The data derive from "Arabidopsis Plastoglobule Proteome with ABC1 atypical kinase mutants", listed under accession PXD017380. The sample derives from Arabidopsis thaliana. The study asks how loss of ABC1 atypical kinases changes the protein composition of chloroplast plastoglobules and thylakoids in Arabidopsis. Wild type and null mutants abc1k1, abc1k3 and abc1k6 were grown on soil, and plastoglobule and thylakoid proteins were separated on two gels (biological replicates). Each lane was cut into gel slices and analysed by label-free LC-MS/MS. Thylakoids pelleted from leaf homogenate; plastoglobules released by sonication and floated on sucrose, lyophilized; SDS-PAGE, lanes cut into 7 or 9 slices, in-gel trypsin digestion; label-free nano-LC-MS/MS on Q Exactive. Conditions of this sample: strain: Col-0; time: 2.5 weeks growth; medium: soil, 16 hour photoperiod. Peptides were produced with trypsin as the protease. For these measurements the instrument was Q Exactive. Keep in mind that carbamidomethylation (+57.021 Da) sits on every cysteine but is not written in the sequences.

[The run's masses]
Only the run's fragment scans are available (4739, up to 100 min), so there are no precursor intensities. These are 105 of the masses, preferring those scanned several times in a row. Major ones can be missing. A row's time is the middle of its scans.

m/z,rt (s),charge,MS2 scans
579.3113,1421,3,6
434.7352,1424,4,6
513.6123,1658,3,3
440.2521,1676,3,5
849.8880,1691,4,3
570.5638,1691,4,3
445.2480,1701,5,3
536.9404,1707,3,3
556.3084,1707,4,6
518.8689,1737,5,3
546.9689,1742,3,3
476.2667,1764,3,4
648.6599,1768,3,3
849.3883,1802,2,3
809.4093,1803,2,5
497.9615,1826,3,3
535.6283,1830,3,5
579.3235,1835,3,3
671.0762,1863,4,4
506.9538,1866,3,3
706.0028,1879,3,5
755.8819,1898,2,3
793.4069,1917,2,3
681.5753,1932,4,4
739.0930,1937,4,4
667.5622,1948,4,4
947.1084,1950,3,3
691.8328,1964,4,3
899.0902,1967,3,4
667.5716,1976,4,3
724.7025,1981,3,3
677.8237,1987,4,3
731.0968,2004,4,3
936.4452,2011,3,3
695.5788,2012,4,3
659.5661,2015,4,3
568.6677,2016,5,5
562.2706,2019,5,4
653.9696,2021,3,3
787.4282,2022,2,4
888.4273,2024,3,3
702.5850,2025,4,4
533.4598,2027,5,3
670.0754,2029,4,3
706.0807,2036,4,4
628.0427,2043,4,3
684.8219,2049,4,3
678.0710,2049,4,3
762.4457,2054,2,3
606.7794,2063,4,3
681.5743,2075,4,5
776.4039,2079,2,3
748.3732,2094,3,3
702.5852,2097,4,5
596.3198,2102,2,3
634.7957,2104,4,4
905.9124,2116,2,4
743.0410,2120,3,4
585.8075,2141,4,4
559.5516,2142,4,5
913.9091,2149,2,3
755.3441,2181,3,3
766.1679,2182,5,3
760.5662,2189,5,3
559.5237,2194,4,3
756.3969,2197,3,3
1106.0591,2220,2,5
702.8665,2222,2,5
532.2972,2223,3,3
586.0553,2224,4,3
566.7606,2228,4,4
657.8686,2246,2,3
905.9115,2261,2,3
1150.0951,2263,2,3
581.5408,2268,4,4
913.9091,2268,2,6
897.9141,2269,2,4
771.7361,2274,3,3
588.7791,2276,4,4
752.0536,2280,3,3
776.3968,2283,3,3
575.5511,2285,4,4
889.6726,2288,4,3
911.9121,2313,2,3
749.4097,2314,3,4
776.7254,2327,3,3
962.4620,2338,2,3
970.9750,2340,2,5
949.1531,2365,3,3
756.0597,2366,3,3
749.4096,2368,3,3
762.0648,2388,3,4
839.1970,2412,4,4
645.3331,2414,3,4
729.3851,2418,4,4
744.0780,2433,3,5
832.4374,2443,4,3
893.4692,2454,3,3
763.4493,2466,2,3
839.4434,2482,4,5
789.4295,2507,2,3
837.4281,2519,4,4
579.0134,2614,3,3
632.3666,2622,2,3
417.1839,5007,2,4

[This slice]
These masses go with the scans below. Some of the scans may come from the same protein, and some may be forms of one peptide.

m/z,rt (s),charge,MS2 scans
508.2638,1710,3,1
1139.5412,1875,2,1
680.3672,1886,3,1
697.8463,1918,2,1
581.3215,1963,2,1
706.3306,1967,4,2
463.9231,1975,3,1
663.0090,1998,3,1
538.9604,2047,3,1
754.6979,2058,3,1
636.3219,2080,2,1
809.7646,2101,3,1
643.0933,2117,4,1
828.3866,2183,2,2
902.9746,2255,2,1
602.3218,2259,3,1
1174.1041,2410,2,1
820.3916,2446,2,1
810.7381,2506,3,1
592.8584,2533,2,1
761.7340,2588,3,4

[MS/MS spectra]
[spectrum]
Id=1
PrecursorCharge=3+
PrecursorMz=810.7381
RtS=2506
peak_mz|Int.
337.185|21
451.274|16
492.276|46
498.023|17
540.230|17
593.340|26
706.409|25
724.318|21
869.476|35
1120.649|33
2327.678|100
Proposed peptides:
- GPVTIPVGEMSESNYYLTPTFK (low, 60%)
Source protein: Uncharacterized protein At2g44760 (O80515), if the peptide is right
Ions assigned: 337.185 (b4-H2O), 492.276 (y4), 593.340 (y5), 706.409 (y6), 869.476 (y7)

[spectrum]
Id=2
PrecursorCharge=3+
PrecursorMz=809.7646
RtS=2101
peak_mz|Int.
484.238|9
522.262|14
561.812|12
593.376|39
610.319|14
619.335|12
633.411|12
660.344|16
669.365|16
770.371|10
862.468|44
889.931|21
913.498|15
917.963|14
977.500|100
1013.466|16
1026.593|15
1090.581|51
Proposed peptides:
- KIITHPNFNGNTLDNDIM(+15.99)LIK (fairly high, 90%)
Source protein: Trypsin (P00761, Sus scrofa), a common contaminant
Ions assigned: 561.812 (b10²⁺), 593.376 (b5), 610.319 (b11-NH3²⁺), 633.411 (y5), 660.344 (b12-H2O²⁺), 669.365 (b12²⁺), 862.468 (y7), 917.963 (y16²⁺), 977.500 (y8), 1026.593 (y9-CH4SO), 1090.581 (y9)

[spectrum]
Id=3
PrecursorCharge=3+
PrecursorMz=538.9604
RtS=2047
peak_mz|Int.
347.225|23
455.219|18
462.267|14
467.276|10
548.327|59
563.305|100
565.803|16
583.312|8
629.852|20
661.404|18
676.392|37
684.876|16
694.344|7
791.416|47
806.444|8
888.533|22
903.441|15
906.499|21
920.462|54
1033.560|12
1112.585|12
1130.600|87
Proposed peptides:
- EVQKPLEDITDSLK (high, 99%)
Source protein: Peptidyl-prolyl cis-trans isomerase CYP38, chloroplastic (CYP38, Q9SSA5)
Ions assigned: 347.225 (y3), 455.219 (internal PLED), 563.305 (y5), 565.803 (y10²⁺), 629.852 (y11²⁺), 676.392 (y6), 684.876 (y12-H2O²⁺), 791.416 (y7), 806.444 (b7-H2O), 903.441 (y8-NH3), 920.462 (y8), 1112.585 (y10-H2O), 1130.600 (y10)

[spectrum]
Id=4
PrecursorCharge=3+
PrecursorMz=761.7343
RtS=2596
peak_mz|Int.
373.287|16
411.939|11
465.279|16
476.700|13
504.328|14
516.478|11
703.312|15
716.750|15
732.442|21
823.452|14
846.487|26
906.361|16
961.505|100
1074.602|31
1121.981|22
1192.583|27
Proposed peptides:
- IITHPNFNGNTLDNDIMLIK (fairly high, 90%)
Source protein: Trypsin (P00761, Sus scrofa), a common contaminant
Ions assigned: 373.287 (y3), 504.328 (y4), 732.442 (y6), 823.452 (b7), 846.487 (y7), 961.505 (y8), 1074.602 (y9), 1192.583 (b11-NH3)

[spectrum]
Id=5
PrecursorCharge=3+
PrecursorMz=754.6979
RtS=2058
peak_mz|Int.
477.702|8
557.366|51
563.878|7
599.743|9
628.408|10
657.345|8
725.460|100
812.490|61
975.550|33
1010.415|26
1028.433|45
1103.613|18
Proposed peptides:
- VGDGDTGPNTGGMGAYSPAPVLTK (fairly high, 90%)
Source protein: Phosphoribosylamine--glycine ligase, chloroplastic (PUR2, P52420)
Ions assigned: 557.366 (y5), 628.408 (y6), 725.460 (y7), 812.490 (y8), 975.550 (y9), 1010.415 (b12-H2O), 1028.433 (b12), 1103.613 (y11)

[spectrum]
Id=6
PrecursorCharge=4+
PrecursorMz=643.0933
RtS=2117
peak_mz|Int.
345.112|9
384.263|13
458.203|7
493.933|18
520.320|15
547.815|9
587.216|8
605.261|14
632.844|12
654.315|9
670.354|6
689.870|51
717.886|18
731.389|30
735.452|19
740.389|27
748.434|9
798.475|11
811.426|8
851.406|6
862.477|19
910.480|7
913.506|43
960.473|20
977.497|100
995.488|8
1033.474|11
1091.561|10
Relative to scan 2, this peptide measures about 142.07 Da heavier. Recurring here: that scan's y7 and y8. Moved by the same mass, divided by the ion's charge: scan 2's b5 to 735.452 (b7 here), b10²⁺ to 632.844 (b12²⁺ here), b12²⁺ to 740.389 (b14²⁺ here).
Proposed peptides:
- AAKIITHPNFNGNTLDNDIM(+15.99)LIK (fairly high, 90%)
Source protein: Trypsin (P00761, Sus scrofa), a common contaminant
Ions assigned: 384.263 (b4), 493.933 (b14³⁺), 520.320 (y4), 632.844 (b12²⁺), 689.870 (b13²⁺), 731.389 (y6-NH3), 735.452 (b7), 740.389 (b14²⁺), 748.434 (y6), 798.475 (y7-CH4SO), 862.477 (y7), 913.506 (y8-CH4SO), 960.473 (y8-NH3), 977.497 (y8)

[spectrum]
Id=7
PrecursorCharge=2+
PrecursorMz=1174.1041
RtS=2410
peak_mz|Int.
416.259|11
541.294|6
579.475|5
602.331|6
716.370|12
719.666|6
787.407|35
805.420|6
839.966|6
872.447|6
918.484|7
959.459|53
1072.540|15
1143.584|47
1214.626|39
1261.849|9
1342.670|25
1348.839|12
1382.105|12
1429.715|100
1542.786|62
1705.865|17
Proposed peptides:
- VQLAETYLSQAALGDANADAIGR (high, 99%)
Source protein: Ribulose bisphosphate carboxylase/oxygenase activase, chloroplastic (RCA, P10896)
Ions assigned: 416.259 (y4), 541.294 (b5), 602.331 (y6), 716.370 (y7), 787.407 (y8), 805.420 (b7), 918.484 (b8), 959.459 (y10), 1072.540 (y11), 1143.584 (y12), 1214.626 (y13), 1342.670 (y14), 1429.715 (y15), 1542.786 (y16), 1705.865 (y17)

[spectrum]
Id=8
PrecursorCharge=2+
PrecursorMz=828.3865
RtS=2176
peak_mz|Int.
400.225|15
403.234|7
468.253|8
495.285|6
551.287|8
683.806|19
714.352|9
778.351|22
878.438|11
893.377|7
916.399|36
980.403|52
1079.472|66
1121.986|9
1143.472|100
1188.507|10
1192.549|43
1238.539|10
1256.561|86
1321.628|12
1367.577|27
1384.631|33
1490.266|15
Proposed peptides:
- TAVQLYSDYM(+15.99)SSFK (high, 99%)
Source protein: Beta-amylase 5 (BAM5, P25853)
Ions assigned: 400.225 (b4), 468.253 (y4), 495.285 (b5-H2O), 551.287 (y5-CH4SO), 683.806 (y11-H2O²⁺), 714.352 (y6-CH4SO), 778.351 (y6), 878.438 (b8), 893.377 (y7), 980.403 (y8), 1079.472 (y9-CH4SO), 1143.472 (y9), 1188.507 (b10), 1238.539 (y10-H2O), 1256.561 (y10), 1367.577 (y11-NH3), 1384.631 (y11)

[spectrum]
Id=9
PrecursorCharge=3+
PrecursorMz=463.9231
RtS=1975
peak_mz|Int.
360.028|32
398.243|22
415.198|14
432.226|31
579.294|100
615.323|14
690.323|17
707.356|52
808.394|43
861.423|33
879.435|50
Proposed peptides:
- VAAVGIATQFQER (high, 99%)
Source protein: Magnesium-chelatase subunit ChlD, chloroplastic (CHLD, Q9SJE1)
Ions assigned: 398.243 (b5), 415.198 (y3-NH3), 432.226 (y3), 579.294 (y4), 690.323 (y5-NH3), 707.356 (y5), 808.394 (y6), 861.423 (y7-H2O), 879.435 (y7)

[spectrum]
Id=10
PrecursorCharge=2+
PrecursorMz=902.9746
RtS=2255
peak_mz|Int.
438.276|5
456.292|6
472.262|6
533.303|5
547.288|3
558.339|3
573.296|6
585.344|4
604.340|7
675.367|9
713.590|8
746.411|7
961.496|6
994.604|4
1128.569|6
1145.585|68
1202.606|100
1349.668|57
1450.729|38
Proposed peptides:
- AGILTFGPSSQAAALEGSK (fairly high, 90%)
Source protein: Phosphoribosylamine--glycine ligase, chloroplastic (PUR2, P52420)
Ions assigned: 438.276 (b5-H2O), 533.303 (y5), 573.296 (y12²⁺), 585.344 (b6-H2O), 604.340 (y6), 675.367 (y7), 746.411 (y8), 961.496 (y10), 1128.569 (y12-NH3), 1145.585 (y12), 1202.606 (y13), 1349.668 (y14), 1450.729 (y15)

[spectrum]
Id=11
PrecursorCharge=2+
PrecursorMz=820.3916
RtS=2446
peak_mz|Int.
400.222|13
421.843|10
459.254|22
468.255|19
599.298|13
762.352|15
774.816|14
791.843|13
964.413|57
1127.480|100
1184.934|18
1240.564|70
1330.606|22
Compared with scan 8, this peptide measures about 15.99 Da lighter. Shared peaks include that scan's b4. Shifted by that mass: that scan's y6 to 762.352, y8 to 964.413, y9 to 1127.480, y10 to 1240.564.
Proposed peptides:
- TAVQLYSDYMSSFK (fairly high, 90%)
Source protein: Beta-amylase 5 (BAM5, P25853)
Ions assigned: 400.222 (b4), 762.352 (y6), 964.413 (y8), 1127.480 (y9), 1240.564 (y10)

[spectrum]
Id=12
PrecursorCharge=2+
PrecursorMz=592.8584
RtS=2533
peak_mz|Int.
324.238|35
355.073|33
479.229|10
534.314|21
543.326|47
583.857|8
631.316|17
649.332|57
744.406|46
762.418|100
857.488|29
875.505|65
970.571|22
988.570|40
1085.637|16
Proposed peptides:
- VPLILGIW(+31.99)GGK (fairly high, 85%)
Source protein: Ribulose bisphosphate carboxylase/oxygenase activase, chloroplastic (RCA, P10896)
Ions assigned: 479.229 (y4), 543.326 (y10²⁺), 583.857 (precursor-H2O²⁺), 649.332 (y6), 762.418 (y7), 875.505 (y8), 988.570 (y9), 1085.637 (y10)

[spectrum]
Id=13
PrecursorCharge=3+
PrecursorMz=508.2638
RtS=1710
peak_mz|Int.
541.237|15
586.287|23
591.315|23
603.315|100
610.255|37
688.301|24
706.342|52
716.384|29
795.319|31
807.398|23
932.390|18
Proposed peptides:
- KALDYDTLNENVK (fairly high, 85%)
Source protein: Glutamate--glyoxylate aminotransferase 1 (GGAT1, Q9LR30)
Ions assigned: 586.287 (y5-NH3), 591.315 (b5), 603.315 (y5), 706.342 (b6), 716.384 (y6), 807.398 (b7)

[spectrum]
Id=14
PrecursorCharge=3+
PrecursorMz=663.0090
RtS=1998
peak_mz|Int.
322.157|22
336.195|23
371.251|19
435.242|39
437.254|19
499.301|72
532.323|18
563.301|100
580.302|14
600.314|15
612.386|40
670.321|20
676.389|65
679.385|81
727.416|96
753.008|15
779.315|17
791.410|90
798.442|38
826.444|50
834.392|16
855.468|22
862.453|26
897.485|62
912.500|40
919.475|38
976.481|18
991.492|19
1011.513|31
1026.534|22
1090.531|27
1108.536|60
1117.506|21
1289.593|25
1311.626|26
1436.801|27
Proposed peptides:
- VVHTIEFANGGADIQIM(+15.99)R (high, 99%)
Source protein: Uncharacterized protein At2g44760 (O80515)
Ions assigned: 322.157 (y2), 435.242 (y3), 437.254 (b4), 499.301 (y4-CH4SO), 532.323 (b5-H2O), 563.301 (y4), 612.386 (y5-CH4SO), 676.389 (y5), 679.385 (b6), 727.416 (y6-CH4SO), 791.410 (y6), 826.444 (b7), 862.453 (y7), 897.485 (b8), 912.500 (y9-CH4SO), 919.475 (y8), 976.481 (y9), 1011.513 (b9), 1026.534 (y10-CH4SO), 1090.531 (y10), 1108.536 (b11-NH3), 1311.626 (b13)

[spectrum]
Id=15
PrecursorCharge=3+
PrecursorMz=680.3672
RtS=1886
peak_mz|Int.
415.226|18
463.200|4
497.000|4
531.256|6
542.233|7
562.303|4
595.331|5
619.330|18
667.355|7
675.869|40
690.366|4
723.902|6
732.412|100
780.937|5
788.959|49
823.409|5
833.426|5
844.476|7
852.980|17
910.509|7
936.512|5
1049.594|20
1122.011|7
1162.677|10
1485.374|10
Proposed peptides:
- GYNQILLNARPNGVNPNGK (fairly high, 90%)
Source protein: Beta-amylase 5 (BAM5, P25853)
Ions assigned: 415.226 (y4), 463.200 (b4), 562.303 (y11²⁺), 619.330 (y12²⁺), 667.355 (y13-NH3²⁺), 675.869 (y13²⁺), 723.902 (y14-NH3²⁺), 732.412 (y14²⁺), 788.959 (y15²⁺), 844.476 (y16-NH3²⁺), 852.980 (y16²⁺)

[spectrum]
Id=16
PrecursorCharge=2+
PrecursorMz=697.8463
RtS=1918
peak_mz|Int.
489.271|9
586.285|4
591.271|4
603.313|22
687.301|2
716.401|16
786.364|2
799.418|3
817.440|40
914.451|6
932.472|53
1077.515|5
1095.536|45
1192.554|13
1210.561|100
Proposed peptides:
- ALDYDTLNENVK (high, 98%)
Source protein: Glutamate--glyoxylate aminotransferase 1 (GGAT1, Q9LR30)
Ions assigned: 489.271 (y4), 586.285 (y5-NH3), 603.313 (y5), 716.401 (y6), 817.440 (y7), 914.451 (y8-H2O), 932.472 (y8), 1077.515 (y9-H2O), 1095.536 (y9), 1192.554 (y10-H2O), 1210.561 (y10)

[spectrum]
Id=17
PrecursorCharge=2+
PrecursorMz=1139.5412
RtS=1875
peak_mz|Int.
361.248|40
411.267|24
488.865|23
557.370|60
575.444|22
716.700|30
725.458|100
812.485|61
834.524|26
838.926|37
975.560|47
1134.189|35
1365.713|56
Compared with scan 5, the neutral mass is about 16.00 Da heavier. Recurring here: that scan's y5, y7 and y9.
Proposed peptides:
- VGDGDTGPNTGGM(+15.99)GAYSPAPVLTK (fairly high, 90%)
Source protein: Phosphoribosylamine--glycine ligase, chloroplastic (PUR2, P52420)
Ions assigned: 361.248 (y3), 557.370 (y5), 725.458 (y7), 838.926 (y17²⁺), 975.560 (y9)

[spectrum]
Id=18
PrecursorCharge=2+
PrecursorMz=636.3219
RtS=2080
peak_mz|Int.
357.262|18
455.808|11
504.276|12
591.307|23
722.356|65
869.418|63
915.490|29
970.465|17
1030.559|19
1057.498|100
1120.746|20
Proposed peptides:
- LTSTFMSLSER (high, 99%)
Source protein: hypothetical protein (At1g15060, A0A384L9K6)
Ions assigned: 504.276 (y4), 591.307 (y5), 722.356 (y6), 869.418 (y7), 970.465 (y8), 1057.498 (y9)

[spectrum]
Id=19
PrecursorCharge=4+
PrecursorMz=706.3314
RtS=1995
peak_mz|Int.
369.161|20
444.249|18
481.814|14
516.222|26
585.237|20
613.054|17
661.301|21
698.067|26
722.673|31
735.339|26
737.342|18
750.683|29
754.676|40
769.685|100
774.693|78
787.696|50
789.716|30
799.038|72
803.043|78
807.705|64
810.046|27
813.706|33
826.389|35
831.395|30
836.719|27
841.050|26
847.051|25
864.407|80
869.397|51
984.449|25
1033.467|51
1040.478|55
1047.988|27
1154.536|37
Proposed peptides: not identified

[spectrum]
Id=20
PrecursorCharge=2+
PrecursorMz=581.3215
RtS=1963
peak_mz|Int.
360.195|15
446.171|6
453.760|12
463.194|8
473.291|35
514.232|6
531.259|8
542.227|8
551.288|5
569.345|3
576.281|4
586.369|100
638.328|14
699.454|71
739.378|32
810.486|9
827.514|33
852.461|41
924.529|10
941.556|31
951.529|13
Proposed peptides:
- GYNQILLNAR (fairly high, 90%)
Source protein: Beta-amylase 5 (BAM5, P25853) (or a close relative)
Ions assigned: 446.171 (b4-NH3), 463.194 (b4), 473.291 (y4), 569.345 (y5-NH3), 576.281 (b5), 586.369 (y5), 699.454 (y6), 810.486 (y7-NH3), 827.514 (y7), 924.529 (y8-NH3), 941.556 (y8)

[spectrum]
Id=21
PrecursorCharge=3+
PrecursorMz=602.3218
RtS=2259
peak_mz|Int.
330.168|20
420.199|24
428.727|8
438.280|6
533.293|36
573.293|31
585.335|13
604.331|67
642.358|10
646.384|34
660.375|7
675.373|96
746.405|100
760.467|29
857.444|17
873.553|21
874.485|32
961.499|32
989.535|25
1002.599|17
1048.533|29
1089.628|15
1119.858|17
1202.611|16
The same neutral mass as scan 10, at another charge and at about the same time. Shared peaks include that scan's y5, y6, y7, y8, y10, y12²⁺ and y13.
Proposed peptides:
- AGILTFGPSSQAAALEGSK (fairly high, 90%)
Source protein: Phosphoribosylamine--glycine ligase, chloroplastic (PUR2, P52420)
Ions assigned: 428.727 (y9-H2O²⁺), 438.280 (b5-H2O), 533.293 (y5), 573.293 (y12²⁺), 585.335 (b6-H2O), 604.331 (y6), 642.358 (b7-H2O), 660.375 (b7), 675.373 (y7), 746.405 (y8), 857.444 (y9-NH3), 961.499 (y10), 1048.533 (y11), 1202.611 (y13)

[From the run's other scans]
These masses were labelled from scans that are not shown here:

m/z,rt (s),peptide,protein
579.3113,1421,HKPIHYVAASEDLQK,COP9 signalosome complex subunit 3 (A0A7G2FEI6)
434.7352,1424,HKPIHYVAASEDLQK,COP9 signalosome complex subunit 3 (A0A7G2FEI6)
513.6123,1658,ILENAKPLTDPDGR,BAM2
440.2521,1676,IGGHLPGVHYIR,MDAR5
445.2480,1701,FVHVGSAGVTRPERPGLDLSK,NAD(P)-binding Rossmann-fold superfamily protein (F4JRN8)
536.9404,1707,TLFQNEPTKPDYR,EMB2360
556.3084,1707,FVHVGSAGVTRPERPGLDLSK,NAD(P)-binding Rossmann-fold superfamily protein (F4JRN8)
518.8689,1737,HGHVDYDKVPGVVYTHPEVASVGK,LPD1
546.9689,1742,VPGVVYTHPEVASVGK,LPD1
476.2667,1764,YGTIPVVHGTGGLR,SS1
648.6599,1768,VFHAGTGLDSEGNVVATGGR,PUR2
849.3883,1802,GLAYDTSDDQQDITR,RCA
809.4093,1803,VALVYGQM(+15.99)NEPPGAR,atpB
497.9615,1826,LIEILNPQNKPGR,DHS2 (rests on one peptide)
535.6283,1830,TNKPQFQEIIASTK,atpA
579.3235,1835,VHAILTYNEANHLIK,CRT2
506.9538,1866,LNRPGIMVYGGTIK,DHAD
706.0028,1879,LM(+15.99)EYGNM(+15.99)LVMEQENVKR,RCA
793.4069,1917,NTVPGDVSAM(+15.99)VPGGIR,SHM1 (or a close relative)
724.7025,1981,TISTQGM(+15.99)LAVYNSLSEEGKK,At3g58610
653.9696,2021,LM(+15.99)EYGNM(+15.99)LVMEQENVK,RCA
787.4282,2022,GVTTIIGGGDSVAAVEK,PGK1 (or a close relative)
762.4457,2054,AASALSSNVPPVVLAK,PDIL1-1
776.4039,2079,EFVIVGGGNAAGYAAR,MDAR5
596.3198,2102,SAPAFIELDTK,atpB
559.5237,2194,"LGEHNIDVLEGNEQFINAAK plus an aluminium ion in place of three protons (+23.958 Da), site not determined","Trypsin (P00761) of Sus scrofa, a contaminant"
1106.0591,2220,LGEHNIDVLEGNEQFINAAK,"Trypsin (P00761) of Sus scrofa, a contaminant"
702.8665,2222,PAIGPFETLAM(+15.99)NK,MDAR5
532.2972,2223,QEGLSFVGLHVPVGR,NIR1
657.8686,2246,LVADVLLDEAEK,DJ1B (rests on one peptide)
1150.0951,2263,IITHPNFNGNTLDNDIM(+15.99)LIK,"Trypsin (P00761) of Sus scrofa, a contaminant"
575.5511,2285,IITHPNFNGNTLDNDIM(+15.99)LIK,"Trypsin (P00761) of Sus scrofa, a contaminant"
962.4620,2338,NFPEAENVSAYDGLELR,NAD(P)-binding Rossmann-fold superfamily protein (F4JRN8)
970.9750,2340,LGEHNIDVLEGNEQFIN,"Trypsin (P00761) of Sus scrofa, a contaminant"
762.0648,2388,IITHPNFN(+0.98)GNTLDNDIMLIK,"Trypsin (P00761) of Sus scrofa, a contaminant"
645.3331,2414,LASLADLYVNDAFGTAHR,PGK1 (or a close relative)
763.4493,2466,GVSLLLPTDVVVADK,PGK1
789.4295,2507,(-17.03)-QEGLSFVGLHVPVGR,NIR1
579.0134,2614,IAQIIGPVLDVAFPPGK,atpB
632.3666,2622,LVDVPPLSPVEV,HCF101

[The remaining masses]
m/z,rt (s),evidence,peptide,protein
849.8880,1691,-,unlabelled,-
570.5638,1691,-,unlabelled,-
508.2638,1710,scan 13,KALDYDTLNENVK,GGAT1
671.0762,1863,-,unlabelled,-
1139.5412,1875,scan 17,VGDGDTGPNTGGM(+15.99)GAYSPAPVLTK,PUR2
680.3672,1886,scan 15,GYNQILLNARPNGVNPNGK,BAM5
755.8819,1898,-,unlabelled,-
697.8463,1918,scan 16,ALDYDTLNENVK,GGAT1
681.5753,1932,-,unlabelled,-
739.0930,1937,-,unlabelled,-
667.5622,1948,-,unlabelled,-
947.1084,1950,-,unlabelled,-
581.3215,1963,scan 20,GYNQILLNAR,BAM5 (or a close relative)
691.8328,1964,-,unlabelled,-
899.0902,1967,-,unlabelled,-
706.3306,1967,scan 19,unlabelled,-
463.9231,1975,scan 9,VAAVGIATQFQER,CHLD
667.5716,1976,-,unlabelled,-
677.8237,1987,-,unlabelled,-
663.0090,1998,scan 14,VVHTIEFANGGADIQIM(+15.99)R,Uncharacterized protein At2g44760 (O80515)
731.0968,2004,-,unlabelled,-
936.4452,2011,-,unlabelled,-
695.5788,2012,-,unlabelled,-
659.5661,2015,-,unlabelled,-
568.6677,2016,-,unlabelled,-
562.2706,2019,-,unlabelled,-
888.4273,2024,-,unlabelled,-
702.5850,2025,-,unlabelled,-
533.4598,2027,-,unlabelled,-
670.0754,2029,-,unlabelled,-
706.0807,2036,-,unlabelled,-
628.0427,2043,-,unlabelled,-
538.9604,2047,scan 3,EVQKPLEDITDSLK,CYP38
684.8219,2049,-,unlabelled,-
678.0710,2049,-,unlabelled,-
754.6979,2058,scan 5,VGDGDTGPNTGGMGAYSPAPVLTK,PUR2
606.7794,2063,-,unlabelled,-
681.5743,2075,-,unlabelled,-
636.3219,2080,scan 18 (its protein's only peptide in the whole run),LTSTFMSLSER,hypothetical protein (A0A384L9K6) (rests on one peptide)
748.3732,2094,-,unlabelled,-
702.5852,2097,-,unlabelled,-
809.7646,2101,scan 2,KIITHPNFNGNTLDNDIM(+15.99)LIK,"Trypsin (P00761) of Sus scrofa, a contaminant"
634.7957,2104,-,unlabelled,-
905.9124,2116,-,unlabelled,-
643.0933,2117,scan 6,AAKIITHPNFNGNTLDNDIM(+15.99)LIK,"Trypsin (P00761) of Sus scrofa, a contaminant"
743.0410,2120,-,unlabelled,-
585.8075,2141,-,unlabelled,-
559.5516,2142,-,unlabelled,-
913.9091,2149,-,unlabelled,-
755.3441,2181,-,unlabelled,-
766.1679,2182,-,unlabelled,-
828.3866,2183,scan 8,TAVQLYSDYM(+15.99)SSFK,BAM5
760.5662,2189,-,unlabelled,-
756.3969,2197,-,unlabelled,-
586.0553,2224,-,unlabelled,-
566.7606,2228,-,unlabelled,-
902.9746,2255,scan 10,AGILTFGPSSQAAALEGSK,PUR2
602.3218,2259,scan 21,AGILTFGPSSQAAALEGSK,PUR2
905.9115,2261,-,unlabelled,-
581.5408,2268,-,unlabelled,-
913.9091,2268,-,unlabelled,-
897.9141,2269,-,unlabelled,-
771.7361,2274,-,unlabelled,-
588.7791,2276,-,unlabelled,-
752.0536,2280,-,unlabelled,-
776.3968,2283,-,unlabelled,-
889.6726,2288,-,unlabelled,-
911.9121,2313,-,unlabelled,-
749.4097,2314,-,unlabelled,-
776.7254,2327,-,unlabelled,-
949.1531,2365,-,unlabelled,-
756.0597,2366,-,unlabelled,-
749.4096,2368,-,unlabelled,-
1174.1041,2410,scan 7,VQLAETYLSQAALGDANADAIGR,RCA
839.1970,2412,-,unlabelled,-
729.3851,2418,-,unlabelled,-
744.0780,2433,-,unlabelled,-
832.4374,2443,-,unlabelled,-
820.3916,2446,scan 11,TAVQLYSDYMSSFK,BAM5
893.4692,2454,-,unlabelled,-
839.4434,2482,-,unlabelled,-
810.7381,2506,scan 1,GPVTIPVGEMSESNYYLTPTFK (uncertain),"Uncharacterized protein At2g44760 (O80515), if the peptide is right"
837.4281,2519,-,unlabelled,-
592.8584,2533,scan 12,VPLILGIW(+31.99)GGK,RCA
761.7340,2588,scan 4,IITHPNFNGNTLDNDIMLIK,"Trypsin (P00761) of Sus scrofa, a contaminant"
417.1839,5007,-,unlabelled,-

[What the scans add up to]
- Scans 2, 4 and 6: 3 peptides of Trypsin (P00761, Sus scrofa), a common contaminant. These scans cover residues 75-97 of its 231 residues.
- Scans 5, 10, 17 and 21: 2 peptides of Phosphoribosylamine--glycine ligase, chloroplastic (PUR2, P52420). These scans cover residues 182-200 and 313-336 of its 532 residues.
- Scans 7 and 12: 2 peptides of Ribulose bisphosphate carboxylase/oxygenase activase, chloroplastic (RCA, P10896). These scans cover residues 157-167 and 410-432 of its 474 residues.
- Scans 8, 11, 15 and 20: 3 peptides of Beta-amylase 5 (BAM5, P25853). These scans cover residues 152-165 and 393-411 of its 498 residues. 1 of the peptides could also come from a close relative.
- Scans 13 and 16: 2 peptides of Glutamate--glyoxylate aminotransferase 1 (GGAT1, Q9LR30). These scans cover residues 4-16 of its 481 residues.